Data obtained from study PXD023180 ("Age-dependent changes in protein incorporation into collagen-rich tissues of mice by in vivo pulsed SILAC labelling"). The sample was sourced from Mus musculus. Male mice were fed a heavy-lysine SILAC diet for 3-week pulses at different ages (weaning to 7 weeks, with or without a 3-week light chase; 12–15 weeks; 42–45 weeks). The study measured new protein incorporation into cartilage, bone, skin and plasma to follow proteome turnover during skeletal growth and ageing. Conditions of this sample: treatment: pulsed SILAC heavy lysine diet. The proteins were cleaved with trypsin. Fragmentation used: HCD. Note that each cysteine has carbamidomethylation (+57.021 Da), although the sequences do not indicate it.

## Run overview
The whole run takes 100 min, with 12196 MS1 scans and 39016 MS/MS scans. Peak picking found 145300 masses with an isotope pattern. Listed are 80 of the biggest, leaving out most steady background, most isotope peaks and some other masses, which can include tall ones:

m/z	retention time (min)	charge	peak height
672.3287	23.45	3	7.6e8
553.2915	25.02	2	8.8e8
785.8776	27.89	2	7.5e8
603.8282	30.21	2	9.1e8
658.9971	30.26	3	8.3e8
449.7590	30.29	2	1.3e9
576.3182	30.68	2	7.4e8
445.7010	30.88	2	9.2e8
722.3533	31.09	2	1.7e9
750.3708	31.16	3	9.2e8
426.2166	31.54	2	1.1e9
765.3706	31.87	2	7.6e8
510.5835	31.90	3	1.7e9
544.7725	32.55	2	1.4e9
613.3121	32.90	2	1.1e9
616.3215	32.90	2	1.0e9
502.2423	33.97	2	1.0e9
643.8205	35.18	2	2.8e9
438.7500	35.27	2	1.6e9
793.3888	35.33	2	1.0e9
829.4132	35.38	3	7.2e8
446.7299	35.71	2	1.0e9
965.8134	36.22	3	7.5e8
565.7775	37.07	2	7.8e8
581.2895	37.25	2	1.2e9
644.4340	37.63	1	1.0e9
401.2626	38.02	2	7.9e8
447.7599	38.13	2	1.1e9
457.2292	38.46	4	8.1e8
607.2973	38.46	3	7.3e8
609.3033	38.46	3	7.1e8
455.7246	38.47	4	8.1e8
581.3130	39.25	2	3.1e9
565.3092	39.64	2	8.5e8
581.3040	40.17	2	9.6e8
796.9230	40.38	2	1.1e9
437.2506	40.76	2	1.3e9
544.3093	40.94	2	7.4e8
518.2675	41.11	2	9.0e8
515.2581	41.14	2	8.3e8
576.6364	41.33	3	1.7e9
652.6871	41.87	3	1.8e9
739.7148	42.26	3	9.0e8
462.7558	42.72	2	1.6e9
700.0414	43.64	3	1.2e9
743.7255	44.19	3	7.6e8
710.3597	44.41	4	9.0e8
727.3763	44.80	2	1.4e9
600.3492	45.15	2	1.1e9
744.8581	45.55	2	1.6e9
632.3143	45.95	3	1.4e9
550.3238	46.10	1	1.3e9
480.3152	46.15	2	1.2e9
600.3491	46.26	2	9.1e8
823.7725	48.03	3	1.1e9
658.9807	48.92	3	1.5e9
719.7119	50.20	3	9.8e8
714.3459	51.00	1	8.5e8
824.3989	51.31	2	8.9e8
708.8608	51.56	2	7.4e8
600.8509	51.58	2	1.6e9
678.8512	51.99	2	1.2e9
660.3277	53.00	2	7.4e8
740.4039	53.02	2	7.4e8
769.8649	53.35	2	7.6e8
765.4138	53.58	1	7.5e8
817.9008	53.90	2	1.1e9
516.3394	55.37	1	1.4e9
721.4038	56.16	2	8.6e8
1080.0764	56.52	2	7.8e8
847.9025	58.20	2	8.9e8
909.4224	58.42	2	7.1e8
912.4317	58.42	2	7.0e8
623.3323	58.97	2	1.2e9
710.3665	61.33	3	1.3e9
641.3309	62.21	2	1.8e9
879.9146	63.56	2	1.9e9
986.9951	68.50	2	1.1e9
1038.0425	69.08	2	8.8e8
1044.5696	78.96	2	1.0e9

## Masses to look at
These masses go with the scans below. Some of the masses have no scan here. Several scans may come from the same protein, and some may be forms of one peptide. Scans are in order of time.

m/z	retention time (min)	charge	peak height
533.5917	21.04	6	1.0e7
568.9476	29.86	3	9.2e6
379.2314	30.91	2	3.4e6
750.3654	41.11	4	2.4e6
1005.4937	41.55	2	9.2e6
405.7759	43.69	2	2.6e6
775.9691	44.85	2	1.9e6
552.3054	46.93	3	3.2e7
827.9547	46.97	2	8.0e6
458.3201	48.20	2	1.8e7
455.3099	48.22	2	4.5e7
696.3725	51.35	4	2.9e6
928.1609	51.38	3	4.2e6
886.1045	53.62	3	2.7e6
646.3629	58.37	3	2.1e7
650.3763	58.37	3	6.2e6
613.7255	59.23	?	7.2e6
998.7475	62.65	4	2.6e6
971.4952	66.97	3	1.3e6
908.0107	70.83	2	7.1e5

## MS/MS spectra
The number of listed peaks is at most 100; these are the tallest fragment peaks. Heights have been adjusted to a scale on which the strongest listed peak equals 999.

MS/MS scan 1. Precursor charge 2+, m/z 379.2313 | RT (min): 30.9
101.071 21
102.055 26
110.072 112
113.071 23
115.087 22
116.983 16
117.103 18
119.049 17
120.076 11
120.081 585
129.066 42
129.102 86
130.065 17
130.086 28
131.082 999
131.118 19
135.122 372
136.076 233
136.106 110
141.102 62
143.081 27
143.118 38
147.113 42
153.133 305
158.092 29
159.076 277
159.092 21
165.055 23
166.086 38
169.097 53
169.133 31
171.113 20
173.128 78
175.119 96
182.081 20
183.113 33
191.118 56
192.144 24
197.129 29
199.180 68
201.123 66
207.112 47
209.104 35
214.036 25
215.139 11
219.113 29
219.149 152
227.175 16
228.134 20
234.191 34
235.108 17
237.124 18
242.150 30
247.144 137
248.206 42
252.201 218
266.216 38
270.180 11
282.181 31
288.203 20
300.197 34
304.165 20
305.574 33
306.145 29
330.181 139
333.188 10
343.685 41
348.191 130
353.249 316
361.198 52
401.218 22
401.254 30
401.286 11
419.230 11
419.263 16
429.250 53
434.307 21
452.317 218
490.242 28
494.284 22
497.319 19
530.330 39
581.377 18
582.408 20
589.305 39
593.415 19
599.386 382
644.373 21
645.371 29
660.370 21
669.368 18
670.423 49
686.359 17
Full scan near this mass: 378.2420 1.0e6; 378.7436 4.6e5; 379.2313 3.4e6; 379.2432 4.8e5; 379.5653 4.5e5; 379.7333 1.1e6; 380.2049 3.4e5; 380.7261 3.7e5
Labelled peaks:
y_1 +K[Label:13C(6)] 153.133
y_2 +V 252.201
y_3 +T 353.249
y_4 +V 452.317
y_5 +F 599.386
y_5++ 300.197
y_6 +A 670.423
b_2 +SA 159.076
b_3 +F 306.145
y_1-H2O 135.122
y_1-NH3 136.106
y_2-H2O 234.191
y_4-H2O 434.307
y_5-H2O 581.377
a_2 131.082
int. VT-CO 173.128
int. VT-H2O 183.113
int. AF-CO 191.118
int. VT 201.123
int. AF 219.113
int. FV-CO 219.149
int. FV 247.144
int. FVT-H2O 330.181
int. FVT 348.191
int. AFVT 419.230
Imm-F 120.081
Peptide: SAFVTVK[Label:13C(6)] (99%)
Protein: Titin (Ttn, A2ASS6)

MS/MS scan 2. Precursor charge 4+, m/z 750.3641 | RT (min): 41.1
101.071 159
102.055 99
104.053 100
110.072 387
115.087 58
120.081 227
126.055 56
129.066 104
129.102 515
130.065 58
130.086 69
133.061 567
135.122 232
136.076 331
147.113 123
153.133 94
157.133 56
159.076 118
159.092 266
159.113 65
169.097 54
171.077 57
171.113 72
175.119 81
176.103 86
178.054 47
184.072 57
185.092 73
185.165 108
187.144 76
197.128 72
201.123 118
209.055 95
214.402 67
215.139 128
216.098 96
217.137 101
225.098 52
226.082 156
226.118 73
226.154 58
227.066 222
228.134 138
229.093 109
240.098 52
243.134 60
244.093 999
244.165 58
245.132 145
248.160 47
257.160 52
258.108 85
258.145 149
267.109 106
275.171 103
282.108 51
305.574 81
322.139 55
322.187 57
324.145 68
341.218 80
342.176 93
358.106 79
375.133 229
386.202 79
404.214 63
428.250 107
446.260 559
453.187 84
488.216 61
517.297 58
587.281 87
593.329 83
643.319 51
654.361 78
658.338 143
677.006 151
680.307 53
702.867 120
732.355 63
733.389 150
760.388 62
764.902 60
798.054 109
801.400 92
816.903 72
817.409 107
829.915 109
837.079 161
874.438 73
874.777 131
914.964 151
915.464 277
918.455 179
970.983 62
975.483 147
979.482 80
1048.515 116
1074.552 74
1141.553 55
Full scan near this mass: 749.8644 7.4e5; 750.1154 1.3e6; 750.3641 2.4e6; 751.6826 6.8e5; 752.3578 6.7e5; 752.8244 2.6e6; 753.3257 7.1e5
Labelled peaks:
y_1 +K 147.113
y_2 +Q 275.171
y_3 +E 404.214
y_4 +L 517.297
y_5 +H 654.361
y_6 +Y 817.409
y_7 +G 874.438
y_8 +T 975.483
y_9 +V 1074.552
y_15++ 816.903
y_17++ +PV 914.964
y_18++ +E 979.482
b_2 +DQ 244.093
b_3 +M 375.133
b_4 +L 488.216
b_5 +V 587.281
y_1-H2O 129.102
y_1-NH3 130.086
y_2-H2O 257.160
y_2-NH3 258.145
y_3-H2O 386.202
y_18-NH3++ 970.983
b_2-H2O 226.082
b_2-NH3 227.066
b_3-NH3 358.106
a_2 216.098
int. TGY 322.139
int. LVQ 341.218
int. WHE 453.187
Imm-Q 101.071
Imm-E 102.055
Imm-M 104.053
Imm-H 110.072
Imm-Y 136.076
Imm-W 159.092
y_17++ isotope 915.464
Peptide: DQMLVQWHEPVNDGGSKVTGYHLEQK at M+3 (70%); else DQMLVQ[Deamidated]WHEPVNDGGSKVTGYHLEQK at M+2 (25%)
Protein: Titin (Ttn, A2ASS6)

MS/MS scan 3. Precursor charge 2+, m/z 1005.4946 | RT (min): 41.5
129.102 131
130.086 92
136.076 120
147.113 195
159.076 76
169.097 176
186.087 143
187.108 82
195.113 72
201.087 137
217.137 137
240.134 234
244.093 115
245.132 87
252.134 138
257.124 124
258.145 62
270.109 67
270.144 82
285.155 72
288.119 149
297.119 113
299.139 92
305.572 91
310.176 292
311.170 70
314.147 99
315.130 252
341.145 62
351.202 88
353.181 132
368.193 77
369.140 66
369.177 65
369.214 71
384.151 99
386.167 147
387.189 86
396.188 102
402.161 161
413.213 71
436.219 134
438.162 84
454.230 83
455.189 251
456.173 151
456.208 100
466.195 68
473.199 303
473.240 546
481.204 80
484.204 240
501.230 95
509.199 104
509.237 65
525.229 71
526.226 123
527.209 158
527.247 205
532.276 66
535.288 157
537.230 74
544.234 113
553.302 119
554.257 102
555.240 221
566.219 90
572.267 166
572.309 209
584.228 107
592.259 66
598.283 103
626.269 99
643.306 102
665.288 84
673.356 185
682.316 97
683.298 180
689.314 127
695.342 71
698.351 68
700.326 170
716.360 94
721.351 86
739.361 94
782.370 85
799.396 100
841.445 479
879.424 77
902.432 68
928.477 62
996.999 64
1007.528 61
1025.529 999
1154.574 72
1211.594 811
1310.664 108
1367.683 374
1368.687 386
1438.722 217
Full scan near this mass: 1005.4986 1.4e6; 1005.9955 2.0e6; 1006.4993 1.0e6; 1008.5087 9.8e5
Labelled peaks:
y_1 +K 147.113
y_2 +Y 310.176
y_3 +Y 473.240
y_4 +V 572.309
y_5 +T 673.356
y_7 +PA 841.445
y_8 +S 928.477
y_9 +P 1025.529
y_10 +E 1154.574
y_11 +G 1211.594
y_12 +V 1310.664
y_13 +G 1367.683
y_14 +A 1438.722
b_2 +VS 187.108
b_3 +A 258.145
b_4 +E 387.189
b_5 +N 501.230
b_6 +A 572.267
b_7 +A 643.306
b_8 +G 700.326
b_9 +V 799.396
y_1-H2O 129.102
y_1-NH3 130.086
y_3-NH3 456.208
y_9-H2O 1007.528
b_2-H2O 169.097
b_3-H2O 240.134
b_4-H2O 369.177
b_5-NH3 484.204
b_6-H2O 554.257
b_6-NH3 555.240
b_8-H2O 682.316
b_8-NH3 683.298
b_9-NH3 782.370
int. SA 159.076
int. NA 186.087
int. AE 201.087
int. EN 244.093
int. PAT-H2O 252.134
int. NAA 257.124
int. SAE-H2O 270.109
int. PAT 270.144
int. AGVG 285.155
int. SAE 288.119
int. AEN-H2O 297.119
int. NAAG 314.147
int. AEN 315.130
int. PSPA 353.181
int. PATV 369.214
int. AENA 386.167
int. SAEN 402.161
int. PSPAT 454.230
int. TVYY 527.247
int. PATVY 532.276
int. PSPATV 553.302
int. PATVYY 695.342
Imm-Y 136.076
y_13 isotope 1368.687
Peptide: VSAENAAGVGEPSPATVYYK (99%)
Protein: Titin (Ttn, A2ASS6)

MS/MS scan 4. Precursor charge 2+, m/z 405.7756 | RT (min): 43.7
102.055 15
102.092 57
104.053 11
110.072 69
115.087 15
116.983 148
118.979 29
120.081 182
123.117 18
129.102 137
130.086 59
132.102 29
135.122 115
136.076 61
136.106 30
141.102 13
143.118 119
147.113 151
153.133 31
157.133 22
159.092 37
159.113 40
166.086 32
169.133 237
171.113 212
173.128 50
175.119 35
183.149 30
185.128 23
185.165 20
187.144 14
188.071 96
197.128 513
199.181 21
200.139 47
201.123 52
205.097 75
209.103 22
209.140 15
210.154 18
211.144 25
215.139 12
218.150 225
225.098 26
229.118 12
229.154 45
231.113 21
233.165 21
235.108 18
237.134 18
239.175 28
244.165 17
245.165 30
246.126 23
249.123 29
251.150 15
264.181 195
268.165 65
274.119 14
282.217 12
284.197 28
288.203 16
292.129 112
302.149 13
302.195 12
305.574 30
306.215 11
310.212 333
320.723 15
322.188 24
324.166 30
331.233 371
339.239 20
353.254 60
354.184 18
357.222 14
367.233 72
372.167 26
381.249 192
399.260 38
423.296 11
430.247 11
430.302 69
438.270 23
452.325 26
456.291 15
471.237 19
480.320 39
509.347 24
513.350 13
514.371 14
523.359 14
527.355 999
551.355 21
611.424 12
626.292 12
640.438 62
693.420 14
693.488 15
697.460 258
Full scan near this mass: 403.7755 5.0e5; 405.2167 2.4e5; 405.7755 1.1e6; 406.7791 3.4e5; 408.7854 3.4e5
Labelled peaks:
y_1 +K 147.113
y_2 +A 218.150
y_3 +I 331.233
y_4 +V 430.302
y_5 +P 527.355
y_5++ 264.181
y_6 +I 640.438
y_6++ 320.723
y_7 +G 697.460
b_2 +LG 171.113
b_3 +I 284.197
b_4 +P 381.249
b_5 +V 480.320
y_1-H2O 129.102
y_1-NH3 130.086
y_2-H2O 200.139
y_2-NH3 201.123
a_2 143.118
a_4 353.254
a_5 452.325
int. IA-CO 157.133
int. PV-CO 169.133
int. IP-CO 183.149
int. IA 185.128
int. PV 197.128
int. IP 211.144
int. GIP 268.165
int. IPV 310.212
int. GIPV 367.233
int. IPVI 423.296
Peptide: LGIPVIAK (99%)
Protein: Titin (Ttn, A2ASS6)

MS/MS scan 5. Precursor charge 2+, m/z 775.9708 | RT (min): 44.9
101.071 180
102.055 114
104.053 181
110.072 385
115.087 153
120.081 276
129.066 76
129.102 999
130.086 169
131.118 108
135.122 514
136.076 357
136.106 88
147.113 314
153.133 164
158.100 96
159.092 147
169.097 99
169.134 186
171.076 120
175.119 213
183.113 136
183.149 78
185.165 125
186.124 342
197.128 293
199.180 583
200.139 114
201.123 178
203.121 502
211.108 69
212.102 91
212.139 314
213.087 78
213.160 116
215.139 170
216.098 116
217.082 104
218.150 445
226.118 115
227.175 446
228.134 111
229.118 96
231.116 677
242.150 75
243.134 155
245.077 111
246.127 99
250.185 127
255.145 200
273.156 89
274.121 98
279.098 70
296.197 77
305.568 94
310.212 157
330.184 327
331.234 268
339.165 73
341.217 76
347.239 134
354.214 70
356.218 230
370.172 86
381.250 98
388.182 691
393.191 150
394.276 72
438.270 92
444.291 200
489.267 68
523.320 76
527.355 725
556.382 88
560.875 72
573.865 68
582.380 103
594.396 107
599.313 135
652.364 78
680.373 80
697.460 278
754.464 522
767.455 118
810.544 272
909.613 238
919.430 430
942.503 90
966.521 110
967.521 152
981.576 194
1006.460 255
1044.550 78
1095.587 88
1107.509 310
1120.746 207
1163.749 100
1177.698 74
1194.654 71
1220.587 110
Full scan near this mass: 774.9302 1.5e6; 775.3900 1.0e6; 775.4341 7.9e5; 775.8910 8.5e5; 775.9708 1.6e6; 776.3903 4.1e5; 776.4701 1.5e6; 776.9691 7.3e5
Labelled peaks:
y_1 +K 147.113
y_2 +A 218.150
y_3 +I 331.234
y_5 +PV 527.355
y_7 +GI 697.460
y_8 +L 810.544
y_9 +V 909.613
b_2 +GK 186.124
b_3 +S 273.156
b_4 +D 388.182
y_1-H2O 129.102
y_1-NH3 130.086
y_2-H2O 200.139
y_2-NH3 201.123
b_2-NH3 169.097
b_3-H2O 255.145
b_4-H2O 370.172
int. IPV 310.212
int. LGIP 381.250
Peptide: GKSDPRVLGIPVIAK at M+1 (90%)
Protein: Titin (Ttn, A2ASS6)

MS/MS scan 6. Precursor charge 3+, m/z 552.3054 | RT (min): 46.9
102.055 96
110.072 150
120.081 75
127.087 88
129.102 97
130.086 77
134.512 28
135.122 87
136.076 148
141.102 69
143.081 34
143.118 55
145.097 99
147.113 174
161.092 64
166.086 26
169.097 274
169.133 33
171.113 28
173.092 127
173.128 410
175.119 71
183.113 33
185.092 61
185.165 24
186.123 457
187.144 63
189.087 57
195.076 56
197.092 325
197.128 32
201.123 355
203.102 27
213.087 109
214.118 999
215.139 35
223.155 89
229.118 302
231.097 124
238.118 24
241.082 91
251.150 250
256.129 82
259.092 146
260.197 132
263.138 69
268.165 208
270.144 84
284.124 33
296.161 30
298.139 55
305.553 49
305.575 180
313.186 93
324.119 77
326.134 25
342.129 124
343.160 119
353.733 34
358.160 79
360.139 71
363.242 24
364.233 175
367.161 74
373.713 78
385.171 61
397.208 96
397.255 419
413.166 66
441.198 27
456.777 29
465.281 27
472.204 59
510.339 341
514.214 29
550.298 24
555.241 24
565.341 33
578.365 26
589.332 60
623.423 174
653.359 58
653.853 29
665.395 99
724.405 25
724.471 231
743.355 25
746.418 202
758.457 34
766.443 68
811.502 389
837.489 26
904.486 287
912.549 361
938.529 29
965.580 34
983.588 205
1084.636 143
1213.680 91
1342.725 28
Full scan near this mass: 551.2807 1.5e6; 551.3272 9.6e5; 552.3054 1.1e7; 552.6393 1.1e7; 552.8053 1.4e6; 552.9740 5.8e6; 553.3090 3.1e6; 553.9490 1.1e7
Labelled peaks:
y_1 +K 147.113
y_2 +I 260.197
y_3 +H 397.255
y_4 +L 510.339
y_5 +I 623.423
y_6 +T 724.471
y_7 +S 811.502
y_8 +T 912.549
y_8++ 456.777
y_9 +A 983.588
y_10 +T 1084.636
y_11 +E 1213.680
y_12 +E 1342.725
b_2 +VN 214.118
b_3 +V 313.186
b_7 743.355
y_1-H2O 129.102
y_1-NH3 130.086
y_6-H2O++ 353.733
y_9-H2O 965.580
b_2-NH3 197.092
b_3-NH3 296.161
a_2 186.123
int. TA-CO 145.097
int. TS-CO 161.092
int. TA 173.092
int. TI-CO 187.144
int. TS 189.087
int. TI-H2O 197.128
int. VE-CO 201.123
int. ET-CO 203.102
int. ET-H2O 213.087
int. TI 215.139
int. LH-CO 223.155
int. VE 229.118
int. ET 231.097
int. EE-H2O 241.082
int. LH 251.150
int. EE 259.092
int. EET-H2O 342.129
int. NVE 343.160
int. VEE 358.160
int. EET 360.139
int. ILH 364.233
int. TILH 465.281
int. NVEE 472.204
Imm-E 102.055
Imm-H 110.072
Peptide: VNVEETATSTILHIK (99%)
Protein: Titin (Ttn, A2ASS6)

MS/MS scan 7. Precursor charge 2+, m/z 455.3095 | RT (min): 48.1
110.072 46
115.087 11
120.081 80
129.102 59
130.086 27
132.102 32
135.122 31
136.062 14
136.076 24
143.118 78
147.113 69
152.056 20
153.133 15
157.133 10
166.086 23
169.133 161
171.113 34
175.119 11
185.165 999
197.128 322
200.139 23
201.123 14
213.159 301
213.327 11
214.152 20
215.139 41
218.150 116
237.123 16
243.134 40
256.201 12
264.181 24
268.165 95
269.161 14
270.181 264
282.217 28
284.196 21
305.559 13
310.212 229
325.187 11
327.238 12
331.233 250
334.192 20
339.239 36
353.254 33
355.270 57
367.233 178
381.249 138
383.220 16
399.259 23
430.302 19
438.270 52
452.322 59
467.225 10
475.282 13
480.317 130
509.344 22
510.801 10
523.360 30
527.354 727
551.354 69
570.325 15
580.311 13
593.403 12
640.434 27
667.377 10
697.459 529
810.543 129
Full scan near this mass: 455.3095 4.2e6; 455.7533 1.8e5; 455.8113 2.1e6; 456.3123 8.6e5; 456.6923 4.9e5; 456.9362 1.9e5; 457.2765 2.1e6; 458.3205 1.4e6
Relative to scan 4, this peptide measures about 99.07 Da heavier. Shared peaks include scan 4's y_1, y_2, y_3, y_4, y_5, y_5++, y_6 and y_7. Shifted by that mass: that scan's b_2 to 270.181 (b_3 here), b_4 to 480.317 (b_5 here).
Labelled peaks:
y_1 +K 147.113
y_2 +A 218.150
y_3 +I 331.233
y_4 +V 430.302
y_5 +P 527.354
y_5++ 264.181
y_6 +I 640.434
y_7 +G 697.459
y_8 +L 810.543
b_2 +VL 213.159
b_3 +G 270.181
b_5 +IP 480.317
y_1-H2O 129.102
y_1-NH3 130.086
y_2-H2O 200.139
y_2-NH3 201.123
a_2 185.165
a_5 452.322
int. LG-CO 143.118
int. PV-CO 169.133
int. LG 171.113
int. PV 197.128
int. GIP 268.165
int. LGI 284.196
int. IPV 310.212
int. GIPV 367.233
int. LGIP 381.249
Peptide: VLGIPVIAK (99%)
Protein: Titin (Ttn, A2ASS6)

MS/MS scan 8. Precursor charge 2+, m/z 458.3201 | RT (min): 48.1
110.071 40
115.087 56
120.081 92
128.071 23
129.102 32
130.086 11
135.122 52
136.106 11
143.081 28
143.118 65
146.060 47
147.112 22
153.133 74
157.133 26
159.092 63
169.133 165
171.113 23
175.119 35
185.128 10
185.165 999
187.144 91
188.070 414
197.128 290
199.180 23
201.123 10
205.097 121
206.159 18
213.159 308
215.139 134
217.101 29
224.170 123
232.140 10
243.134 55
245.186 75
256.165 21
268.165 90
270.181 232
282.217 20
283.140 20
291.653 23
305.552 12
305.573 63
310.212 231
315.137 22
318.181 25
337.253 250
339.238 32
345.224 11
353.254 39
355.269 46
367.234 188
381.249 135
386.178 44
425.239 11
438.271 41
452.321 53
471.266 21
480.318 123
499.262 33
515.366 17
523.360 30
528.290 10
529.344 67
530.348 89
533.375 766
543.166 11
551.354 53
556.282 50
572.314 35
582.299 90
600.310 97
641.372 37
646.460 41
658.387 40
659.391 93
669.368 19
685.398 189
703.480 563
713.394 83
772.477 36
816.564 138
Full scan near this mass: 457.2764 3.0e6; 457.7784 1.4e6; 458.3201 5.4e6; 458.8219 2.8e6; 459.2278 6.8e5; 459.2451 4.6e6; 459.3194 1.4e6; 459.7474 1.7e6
Compared with scan 7, the neutral mass is about 6.02 Da heavier. Recurring here: scan 7's b_2, b_3 and b_5. Moved by the same mass: that scan's y_1 to 153.133, y_2 to 224.170, y_3 to 337.253, y_5 to 533.375, y_6 to 646.460.
Labelled peaks:
y_1 +K[Label:13C(6)] 153.133
y_2 +A 224.170
y_3 +I 337.253
y_5 +PV 533.375
y_6 +I 646.460
y_7 +G 703.480
y_8 +L 816.564
b_2 +VL 213.159
b_3 +G 270.181
b_5 +IP 480.318
y_1-H2O 135.122
y_1-NH3 136.106
y_2-H2O 206.159
a_2 185.165
a_5 452.321
int. LG-CO 143.118
int. IA-CO 157.133
int. PV-CO 169.133
int. LG 171.113
int. IA 185.128
int. PV 197.128
int. GIP 268.165
int. IPV 310.212
int. GIPV 367.234
int. LGIP 381.249
Peptide: VLGIPVIAK[Label:13C(6)] (99%)
Protein: Titin (Ttn, A2ASS6)

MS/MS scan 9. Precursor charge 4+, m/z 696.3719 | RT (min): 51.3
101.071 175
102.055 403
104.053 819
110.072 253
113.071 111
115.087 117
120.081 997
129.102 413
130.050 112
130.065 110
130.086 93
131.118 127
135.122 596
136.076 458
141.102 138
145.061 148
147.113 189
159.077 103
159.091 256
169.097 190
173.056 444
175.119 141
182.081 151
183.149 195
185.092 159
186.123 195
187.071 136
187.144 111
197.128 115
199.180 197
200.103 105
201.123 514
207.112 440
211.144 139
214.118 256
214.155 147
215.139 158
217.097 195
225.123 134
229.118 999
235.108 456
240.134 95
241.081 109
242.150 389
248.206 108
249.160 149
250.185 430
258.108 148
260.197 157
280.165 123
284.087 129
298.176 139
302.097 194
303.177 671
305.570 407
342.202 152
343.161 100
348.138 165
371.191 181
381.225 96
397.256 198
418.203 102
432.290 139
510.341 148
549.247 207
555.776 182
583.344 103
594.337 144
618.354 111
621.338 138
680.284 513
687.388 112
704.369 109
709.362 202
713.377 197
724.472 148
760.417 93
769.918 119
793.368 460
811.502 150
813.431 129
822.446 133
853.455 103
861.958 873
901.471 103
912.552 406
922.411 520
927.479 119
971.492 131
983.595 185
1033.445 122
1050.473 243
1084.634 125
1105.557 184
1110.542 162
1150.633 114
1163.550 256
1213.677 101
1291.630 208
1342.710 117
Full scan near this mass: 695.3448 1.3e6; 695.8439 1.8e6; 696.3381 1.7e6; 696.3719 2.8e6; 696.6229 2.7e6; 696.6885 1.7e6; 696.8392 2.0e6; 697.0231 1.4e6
Labelled peaks:
y_1 +K 147.113
y_2 +I 260.197
y_3 +H 397.256
y_4 +L 510.341
y_6 +TI 724.472
y_7 +S 811.502
y_8 +T 912.552
y_9 +A 983.595
y_10 +T 1084.634
y_11 +E 1213.677
y_12 +E 1342.710
b_2 +DG 173.056
b_3 +E 302.097
y_1-H2O 129.102
y_1-NH3 130.086
b_3-H2O 284.087
a_2 145.061
Imm-Q 101.071
Imm-E 102.055
Imm-H 110.072
Peptide: DGEPLKQTTRVN[Deamidated]VEETATSTILHIK at M+1 (60%); else DGEPLKQ[Deamidated]TTRVNVEETATSTILHIK at M+1 (25%); else other (15%)
Protein: Titin (Ttn, A2ASS6)

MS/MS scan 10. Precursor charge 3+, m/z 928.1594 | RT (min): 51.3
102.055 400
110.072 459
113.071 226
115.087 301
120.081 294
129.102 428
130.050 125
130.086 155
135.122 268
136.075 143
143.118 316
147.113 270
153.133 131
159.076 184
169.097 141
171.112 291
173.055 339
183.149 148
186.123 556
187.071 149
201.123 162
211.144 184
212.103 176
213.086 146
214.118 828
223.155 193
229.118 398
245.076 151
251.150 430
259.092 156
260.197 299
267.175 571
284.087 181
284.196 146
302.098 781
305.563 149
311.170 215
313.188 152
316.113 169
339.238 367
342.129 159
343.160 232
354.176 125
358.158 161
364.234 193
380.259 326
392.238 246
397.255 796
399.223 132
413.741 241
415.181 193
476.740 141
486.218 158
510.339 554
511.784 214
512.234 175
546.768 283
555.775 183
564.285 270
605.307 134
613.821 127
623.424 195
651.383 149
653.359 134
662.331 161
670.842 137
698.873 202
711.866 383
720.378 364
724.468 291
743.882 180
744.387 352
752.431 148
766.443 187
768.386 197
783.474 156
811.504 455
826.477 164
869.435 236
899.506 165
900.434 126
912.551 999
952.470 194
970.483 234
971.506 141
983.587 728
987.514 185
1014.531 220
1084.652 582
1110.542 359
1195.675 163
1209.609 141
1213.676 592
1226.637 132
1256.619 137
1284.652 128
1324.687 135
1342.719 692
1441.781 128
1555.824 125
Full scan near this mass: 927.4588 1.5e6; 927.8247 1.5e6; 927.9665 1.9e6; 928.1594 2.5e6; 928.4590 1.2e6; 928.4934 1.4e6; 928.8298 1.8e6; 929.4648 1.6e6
Labelled peaks:
y_1 +K 147.113
y_2 +I 260.197
y_3 +H 397.255
y_4 +L 510.339
y_5 +I 623.424
y_6 +T 724.468
y_7 +S 811.504
y_8 +T 912.551
y_9 +A 983.587
y_11 +ET 1213.676
y_12 +E 1342.719
y_13 +V 1441.781
b_2 +DG 173.055
b_3 +E 302.098
b_5 +PL 512.234
b_7 +KQ 768.386
b_8 +T 869.435
b_9 +T 970.483
b_12++ +RVN[Deamidated] 670.842
b_13++ +V 720.378
y_1-H2O 129.102
y_1-NH3 130.086
y_11-H2O 1195.675
b_3-H2O 284.087
b_9-H2O 952.470
b_9-H2O++ 476.740
b_12-NH3++ 662.331
b_13-NH3++ 711.866
int. GE-CO 159.076
int. PL-CO 183.149
int. GE 187.071
int. VE-CO 201.123
int. PL 211.144
int. LH-CO 223.155
int. VE 229.118
int. LH 251.150
int. EE 259.092
int. PLK 339.238
int. VEE 358.158
int. ILH 364.234
Imm-E 102.055
Imm-H 110.072
Peptide: DGEPLKQTTRVN[Deamidated]VEETATSTILHIK at M+1 (55%); else DGEPLKQ[Deamidated]TTRVNVEETATSTILHIK at M+1 (35%)
Protein: Titin (Ttn, A2ASS6)

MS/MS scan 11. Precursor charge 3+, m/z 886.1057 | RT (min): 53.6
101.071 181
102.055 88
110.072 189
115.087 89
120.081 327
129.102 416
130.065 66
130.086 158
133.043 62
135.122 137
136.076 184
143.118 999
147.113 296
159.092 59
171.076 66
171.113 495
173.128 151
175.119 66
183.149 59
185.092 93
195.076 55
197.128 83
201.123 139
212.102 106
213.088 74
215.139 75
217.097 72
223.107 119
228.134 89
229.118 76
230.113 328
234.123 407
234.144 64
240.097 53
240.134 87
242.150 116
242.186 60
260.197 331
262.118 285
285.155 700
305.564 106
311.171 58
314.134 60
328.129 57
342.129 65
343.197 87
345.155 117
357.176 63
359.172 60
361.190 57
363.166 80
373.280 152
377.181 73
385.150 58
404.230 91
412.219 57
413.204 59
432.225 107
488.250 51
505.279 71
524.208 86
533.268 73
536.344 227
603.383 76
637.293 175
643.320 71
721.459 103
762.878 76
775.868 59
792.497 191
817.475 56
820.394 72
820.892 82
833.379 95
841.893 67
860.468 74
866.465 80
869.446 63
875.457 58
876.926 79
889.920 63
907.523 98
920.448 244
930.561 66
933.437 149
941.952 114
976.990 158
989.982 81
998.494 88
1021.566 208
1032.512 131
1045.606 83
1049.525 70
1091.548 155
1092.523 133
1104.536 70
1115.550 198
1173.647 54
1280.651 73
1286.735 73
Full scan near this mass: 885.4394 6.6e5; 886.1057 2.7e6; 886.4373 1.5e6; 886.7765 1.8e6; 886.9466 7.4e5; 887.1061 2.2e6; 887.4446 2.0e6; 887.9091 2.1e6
Labelled peaks:
y_1 +K 147.113
y_2 +L 260.197
y_3 +I 373.280
y_4 +Y 536.344
y_6 +GK 721.459
y_7 +A 792.497
y_8 +D 907.523
y_9 +N 1021.566
y_14++ 841.893
y_16++ +SI 941.952
y_17++ +L 998.494
b_2 +GI 171.113
b_3 +N 285.155
b_4 +F 432.225
b_5 +T 533.268
y_1-H2O 129.102
y_1-NH3 130.086
y_2-H2O 242.186
y_13-NH3++ 775.868
y_14-NH3++ 833.379
y_15-NH3++ 889.920
y_16-NH3++ 933.437
y_17-NH3++ 989.982
y_19-NH3++ 1104.536
b_6-H2O 643.320
a_2 143.118
a_4 404.230
a_5 505.279
int. LS-CO 173.128
int. LS 201.123
int. TQ-H2O 212.102
int. IN 228.134
int. ID 229.118
int. TQ 230.113
int. NF-CO 234.123
int. QL 242.150
int. NF 262.118
int. TQL 343.197
int. NFT-H2O 345.155
int. FTQ-H2O 359.172
int. NFT 363.166
int. FTQ 377.181
Imm-Q 101.071
Imm-F 120.081
Imm-C(cam) 133.043
Imm-Y 136.076
Peptide: GINFTQLSIDNCDR[Deamidated]NDAGKYILK (90%); else GINFTQLSIDN[Deamidated]CDRNDAGKYILK (5%)
Protein: Titin (Ttn, A2ASS6)

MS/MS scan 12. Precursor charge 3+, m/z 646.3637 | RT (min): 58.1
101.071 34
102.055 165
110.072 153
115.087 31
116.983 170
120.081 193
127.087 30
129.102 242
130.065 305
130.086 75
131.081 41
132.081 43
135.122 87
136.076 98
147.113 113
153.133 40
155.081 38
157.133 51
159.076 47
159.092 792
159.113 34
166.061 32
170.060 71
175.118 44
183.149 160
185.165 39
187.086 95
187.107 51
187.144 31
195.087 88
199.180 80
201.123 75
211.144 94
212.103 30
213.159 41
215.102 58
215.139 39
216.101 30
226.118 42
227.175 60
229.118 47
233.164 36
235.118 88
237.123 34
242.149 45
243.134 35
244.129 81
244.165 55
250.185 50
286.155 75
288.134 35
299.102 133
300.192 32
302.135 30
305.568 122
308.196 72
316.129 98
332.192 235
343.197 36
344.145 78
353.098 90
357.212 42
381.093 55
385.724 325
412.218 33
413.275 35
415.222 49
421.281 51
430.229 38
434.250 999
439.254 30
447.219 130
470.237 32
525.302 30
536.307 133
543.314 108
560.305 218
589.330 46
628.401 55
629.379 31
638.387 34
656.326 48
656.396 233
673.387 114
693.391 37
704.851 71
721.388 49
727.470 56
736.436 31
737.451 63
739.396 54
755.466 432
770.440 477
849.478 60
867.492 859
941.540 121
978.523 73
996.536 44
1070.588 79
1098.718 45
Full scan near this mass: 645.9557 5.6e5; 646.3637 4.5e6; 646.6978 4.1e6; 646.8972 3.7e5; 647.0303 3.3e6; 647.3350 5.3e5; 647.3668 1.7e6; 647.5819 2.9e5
Labelled peaks:
y_1 +K 147.113
y_4 +GGA 332.192
y_5 +D 447.219
y_6 +I 560.305
y_7 +I 673.387
y_8 +P 770.440
y_8++ 385.724
y_9 +P 867.492
y_9++ 434.250
y_10 +E 996.536
y_15+++ 536.307
b_2 +KD 244.129
b_4 +SV 430.229
b_5 +L 543.314
b_6 +L 656.396
b_7 +V 755.466
b_8 +W 941.540
b_9 +E 1070.588
y_1-H2O 129.102
y_1-NH3 130.086
y_2-NH3 201.123
y_9-H2O 849.478
y_10-H2O 978.523
b_2-H2O 226.118
b_4-H2O 412.218
b_5-H2O 525.302
b_6-H2O 638.387
b_7-H2O 737.451
a_6 628.401
a_7 727.470
int. SV-CO 159.113
int. PI-CO 183.149
int. VL-CO 185.165
int. SV 187.107
int. LL-CO 199.180
int. PI 211.144
int. VL 213.159
int. LL 227.175
int. ID 229.118
int. VW 286.155
int. WE-CO 288.134
int. SVL 300.192
int. DSV 302.135
int. PPI 308.196
int. WE 316.129
int. SVLL 413.275
int. PPII 421.281
int. PIID 439.254
Imm-E 102.055
Imm-W 159.092
Peptide: KDSVLLVWEPPIIDGGAK (99%)
Protein: Titin (Ttn, A2ASS6)

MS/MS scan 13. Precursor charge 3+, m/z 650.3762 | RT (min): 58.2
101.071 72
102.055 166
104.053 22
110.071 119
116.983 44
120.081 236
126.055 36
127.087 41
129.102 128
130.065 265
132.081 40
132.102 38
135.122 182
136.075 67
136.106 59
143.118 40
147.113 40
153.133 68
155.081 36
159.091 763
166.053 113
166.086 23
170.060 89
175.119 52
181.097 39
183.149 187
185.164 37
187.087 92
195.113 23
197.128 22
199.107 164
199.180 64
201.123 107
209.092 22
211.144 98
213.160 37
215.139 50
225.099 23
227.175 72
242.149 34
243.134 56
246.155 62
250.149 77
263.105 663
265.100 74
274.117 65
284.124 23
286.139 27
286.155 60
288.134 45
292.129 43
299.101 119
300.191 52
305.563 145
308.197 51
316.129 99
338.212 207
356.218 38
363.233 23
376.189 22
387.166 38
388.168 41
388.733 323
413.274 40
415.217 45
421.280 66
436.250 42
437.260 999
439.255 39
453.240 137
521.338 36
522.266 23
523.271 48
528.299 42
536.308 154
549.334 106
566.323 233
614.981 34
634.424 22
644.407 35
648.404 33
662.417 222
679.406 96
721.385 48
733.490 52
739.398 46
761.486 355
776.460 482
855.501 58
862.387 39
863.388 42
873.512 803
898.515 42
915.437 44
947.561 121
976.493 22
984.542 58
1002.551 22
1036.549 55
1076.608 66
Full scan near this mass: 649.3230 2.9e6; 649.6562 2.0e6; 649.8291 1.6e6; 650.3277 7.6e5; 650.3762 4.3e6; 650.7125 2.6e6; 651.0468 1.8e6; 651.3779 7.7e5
Labelled peaks:
y_1 +K[Label:13C(6)] 153.133
y_4 +GGA 338.212
y_5 +D 453.240
y_6 +I 566.323
y_7 +I 679.406
y_8 +P 776.460
y_8++ 388.733
y_9 +P 873.512
y_9++ 437.260
y_10 +E 1002.551
b_2 +K[Label:13C(6)]D 250.149
b_4 +SV 436.250
b_5 +L 549.334
b_6 +L 662.417
b_7 +V 761.486
b_8 +W 947.561
b_9 +E 1076.608
y_1-H2O 135.122
y_1-NH3 136.106
y_9-H2O 855.501
y_10-H2O 984.542
b_6-H2O 644.407
a_5 521.338
a_6 634.424
a_7 733.490
int. PI-CO 183.149
int. VL-CO 185.164
int. PP 195.113
int. LL-CO 199.180
int. PI 211.144
int. VL 213.160
int. LL 227.175
int. IDG 286.139
int. VW 286.155
int. WE-CO 288.134
int. SVL 300.191
int. PPI 308.197
int. WE 316.129
int. SVLL 413.274
int. DSVL 415.217
int. PPII 421.280
int. PIID 439.255
int. PPIID 536.308
Imm-E 102.055
Imm-W 159.091
Peptide: K[Label:13C(6)]DSVLLVWEPPIIDGGAK[Label:13C(6)] (99%)
Protein: Titin (Ttn, A2ASS6)

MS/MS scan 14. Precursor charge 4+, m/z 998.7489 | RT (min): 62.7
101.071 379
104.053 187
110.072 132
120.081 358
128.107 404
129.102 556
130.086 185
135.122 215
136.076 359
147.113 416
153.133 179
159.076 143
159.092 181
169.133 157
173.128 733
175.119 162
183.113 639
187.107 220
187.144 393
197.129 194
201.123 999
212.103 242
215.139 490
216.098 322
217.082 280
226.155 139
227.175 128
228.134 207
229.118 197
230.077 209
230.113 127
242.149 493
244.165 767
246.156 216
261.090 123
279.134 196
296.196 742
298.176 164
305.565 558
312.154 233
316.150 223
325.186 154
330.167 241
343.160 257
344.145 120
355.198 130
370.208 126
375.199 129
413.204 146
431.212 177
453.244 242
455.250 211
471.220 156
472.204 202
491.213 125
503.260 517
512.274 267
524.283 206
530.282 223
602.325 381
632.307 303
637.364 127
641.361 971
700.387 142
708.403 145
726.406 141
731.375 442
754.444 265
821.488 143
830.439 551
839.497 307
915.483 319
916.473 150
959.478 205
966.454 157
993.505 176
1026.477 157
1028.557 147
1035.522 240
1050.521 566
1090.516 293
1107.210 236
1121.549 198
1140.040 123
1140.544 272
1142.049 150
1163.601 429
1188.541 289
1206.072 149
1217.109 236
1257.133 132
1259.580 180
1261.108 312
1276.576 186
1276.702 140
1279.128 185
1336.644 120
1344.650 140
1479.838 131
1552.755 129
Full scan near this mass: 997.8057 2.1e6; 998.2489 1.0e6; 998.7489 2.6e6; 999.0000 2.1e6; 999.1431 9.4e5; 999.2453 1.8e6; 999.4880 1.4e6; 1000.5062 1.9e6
Labelled peaks:
y_1 +K 147.113
y_2 +P 244.165
y_4 +MQ 503.260
y_5 +E 632.307
y_6 +V 731.375
y_7 +V 830.439
y_8 +Y 993.505
y_9 +G 1050.521
y_10 +L 1163.601
y_11 +I 1276.702
b_2 +VT 201.123
b_5 +LTD 530.282
y_1-H2O 129.102
y_1-NH3 130.086
y_2-H2O 226.155
y_3-NH3 355.198
b_2-H2O 183.113
b_3-H2O 296.196
b_5-H2O 512.274
a_2 173.128
int. DGG 230.077
int. LTD-H2O 312.154
int. TDV 316.150
int. LTD 330.167
int. LMW 431.212
Imm-Q 101.071
Imm-M 104.053
Imm-H 110.072
Imm-Y 136.076
Imm-W 159.092
Peptide: VTLTDVSQTSASLMWEKPEHDGGSRILGYVVEMQPK at M+3 (55%); else VTLTDVSQ[Deamidated]TSASLMWEKPEHDGGSRILGYVVEMQPK at M+2 (35%)
Protein: Titin (Ttn, A2ASS6)

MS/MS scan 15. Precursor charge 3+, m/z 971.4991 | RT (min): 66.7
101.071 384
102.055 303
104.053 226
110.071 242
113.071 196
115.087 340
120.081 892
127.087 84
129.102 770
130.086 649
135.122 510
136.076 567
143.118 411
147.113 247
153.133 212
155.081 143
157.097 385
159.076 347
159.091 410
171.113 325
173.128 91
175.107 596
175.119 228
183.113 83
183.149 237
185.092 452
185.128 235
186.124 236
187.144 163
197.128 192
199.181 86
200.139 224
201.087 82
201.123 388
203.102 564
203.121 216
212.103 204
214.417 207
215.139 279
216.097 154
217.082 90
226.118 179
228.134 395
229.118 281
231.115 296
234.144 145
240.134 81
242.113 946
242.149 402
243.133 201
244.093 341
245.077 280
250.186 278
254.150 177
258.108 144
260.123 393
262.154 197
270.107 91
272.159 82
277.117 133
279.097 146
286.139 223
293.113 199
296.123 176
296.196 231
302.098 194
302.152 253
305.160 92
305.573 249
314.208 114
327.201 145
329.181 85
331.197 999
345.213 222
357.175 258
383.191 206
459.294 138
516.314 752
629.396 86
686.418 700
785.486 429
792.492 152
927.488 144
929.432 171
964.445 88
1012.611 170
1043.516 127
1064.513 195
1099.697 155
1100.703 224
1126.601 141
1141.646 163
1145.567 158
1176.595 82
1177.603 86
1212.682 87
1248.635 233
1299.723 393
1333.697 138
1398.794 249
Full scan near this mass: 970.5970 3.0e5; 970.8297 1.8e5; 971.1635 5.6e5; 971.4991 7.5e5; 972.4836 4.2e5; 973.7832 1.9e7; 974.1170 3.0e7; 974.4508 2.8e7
Labelled peaks:
y_1 +K 147.113
y_2 +S 234.144
y_3 +P 331.197
y_4 +K 459.294
y_5 +G 516.314
y_6 +I 629.396
y_7 +G 686.418
y_8 +V 785.486
y_10 +NI 1012.611
y_11 +E 1141.646
y_12 +A 1212.682
y_13 +S 1299.723
y_14 +V 1398.794
b_2 +TT 203.102
b_3 +G 260.123
y_1-H2O 129.102
y_1-NH3 130.086
y_3-H2O++ 157.097
b_2-H2O 185.092
b_3-H2O 242.113
a_2 175.107
int. GIG 228.134
int. TGL-H2O 254.150
int. TGL 272.159
int. GLD 286.139
int. DEG 302.098
int. NIV 327.201
int. ENI 357.175
Imm-E 102.055
Imm-F 120.081
Imm-Y 136.076
Peptide: TTGLDEGLEYEFRVSAENIVGIGKPSK at M+3 (90%)
Protein: Titin (Ttn, A2ASS6)

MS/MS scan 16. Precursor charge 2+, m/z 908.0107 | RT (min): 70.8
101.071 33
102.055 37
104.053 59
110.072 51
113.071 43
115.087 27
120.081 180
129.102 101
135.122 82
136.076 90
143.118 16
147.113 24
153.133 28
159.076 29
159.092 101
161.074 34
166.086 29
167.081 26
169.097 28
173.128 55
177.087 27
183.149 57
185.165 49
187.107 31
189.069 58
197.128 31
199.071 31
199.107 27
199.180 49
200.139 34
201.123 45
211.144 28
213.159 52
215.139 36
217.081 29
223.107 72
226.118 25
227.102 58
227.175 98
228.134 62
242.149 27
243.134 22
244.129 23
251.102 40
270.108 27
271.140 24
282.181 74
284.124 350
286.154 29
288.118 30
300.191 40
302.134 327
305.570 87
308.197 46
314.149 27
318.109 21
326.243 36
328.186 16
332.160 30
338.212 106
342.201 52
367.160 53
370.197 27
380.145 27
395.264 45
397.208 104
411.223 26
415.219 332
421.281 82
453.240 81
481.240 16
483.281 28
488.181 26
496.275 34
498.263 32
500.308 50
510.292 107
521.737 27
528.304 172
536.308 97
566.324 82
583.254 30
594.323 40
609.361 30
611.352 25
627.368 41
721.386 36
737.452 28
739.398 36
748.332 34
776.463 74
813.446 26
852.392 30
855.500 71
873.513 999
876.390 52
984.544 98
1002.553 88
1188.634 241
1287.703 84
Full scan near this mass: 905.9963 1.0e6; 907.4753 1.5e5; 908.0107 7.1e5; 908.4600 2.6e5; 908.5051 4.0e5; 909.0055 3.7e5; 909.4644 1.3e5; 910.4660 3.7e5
Relative to scan 13, the neutral mass is about 134.10 Da lighter. Shared peaks include scan 13's y_1, y_4, y_5, y_6, y_8, y_9 and y_10. Shifted by that mass: scan 13's b_8 to 813.446 (b_7 here).
Labelled peaks:
y_1 +K[Label:13C(6)] 153.133
y_4 +GGA 338.212
y_5 +D 453.240
y_6 +I 566.324
y_8 +PI 776.463
y_9 +P 873.513
y_10 +E 1002.553
y_11 +W 1188.634
y_12 +V 1287.703
b_3 +DSV 302.134
b_4 +L 415.219
b_5 +L 528.304
b_6 +V 627.368
b_7 +W 813.446
y_1-H2O 135.122
y_9-H2O 855.500
y_10-H2O 984.544
b_3-H2O 284.124
b_4-H2O 397.208
b_5-H2O 510.292
b_6-H2O 609.361
a_5 500.308
int. SV-H2O 169.097
int. PI-CO 183.149
int. VL-CO 185.165
int. SV 187.107
int. EP-CO 199.107
int. LL-CO 199.180
int. PI 211.144
int. VL 213.159
int. EP 227.102
int. LL 227.175
int. SVL-H2O 282.181
int. VW 286.154
int. SVL 300.191
int. PPI 308.197
int. VLL 326.243
int. IID 342.201
int. PPII 421.281
int. PIIDG 496.275
int. PPIID 536.308
Imm-E 102.055
Imm-W 159.092
Peptide: DSVLLVWEPPIIDGGAK[Label:13C(6)] (90%)
Protein: Titin (Ttn, A2ASS6)

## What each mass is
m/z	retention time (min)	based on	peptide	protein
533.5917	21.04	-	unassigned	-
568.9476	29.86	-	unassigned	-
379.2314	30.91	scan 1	SAFVTVK[Label:13C(6)]	Ttn
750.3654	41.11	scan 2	DQMLVQWHEPVNDGGSKVTGYHLEQK at M+3 (uncertain)	Ttn
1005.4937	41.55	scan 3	VSAENAAGVGEPSPATVYYK	Ttn
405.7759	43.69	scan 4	LGIPVIAK	Ttn
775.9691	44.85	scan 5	GKSDPRVLGIPVIAK at M+1	Ttn
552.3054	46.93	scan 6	VNVEETATSTILHIK	Ttn
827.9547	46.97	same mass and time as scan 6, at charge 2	VNVEETATSTILHIK	Ttn
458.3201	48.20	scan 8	VLGIPVIAK[Label:13C(6)]	Ttn
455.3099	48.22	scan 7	VLGIPVIAK	Ttn
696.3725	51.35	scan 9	DGEPLKQTTRVN[Deamidated]VEETATSTILHIK at M+1 (uncertain)	Ttn
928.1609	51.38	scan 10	DGEPLKQTTRVN[Deamidated]VEETATSTILHIK at M+1 (uncertain)	Ttn
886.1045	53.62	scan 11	GINFTQLSIDNCDR[Deamidated]NDAGKYILK (site uncertain)	Ttn
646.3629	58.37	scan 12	KDSVLLVWEPPIIDGGAK	Ttn
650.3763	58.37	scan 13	K[Label:13C(6)]DSVLLVWEPPIIDGGAK[Label:13C(6)]	Ttn
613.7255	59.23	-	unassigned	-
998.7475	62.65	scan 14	VTLTDVSQTSASLMWEKPEHDGGSRILGYVVEMQPK at M+3 (uncertain)	Ttn
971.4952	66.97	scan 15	TTGLDEGLEYEFRVSAENIVGIGKPSK at M+3	Ttn
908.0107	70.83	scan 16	DSVLLVWEPPIIDGGAK[Label:13C(6)]	Ttn

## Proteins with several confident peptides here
- Scans 1, 2, 3, 4, 5, 6, 7, 8, 9, 10, 11, 12, 13, 14, 15 and 16: 13 peptides of Titin (Ttn, A2ASS6). These scans cover residues 25682-25701, 25863-25885, 25894-25900, 25918-25935, 26008-26043, 26081-26095, 26137-26161, 26308-26333 and 26355-26381 of its 35213 residues.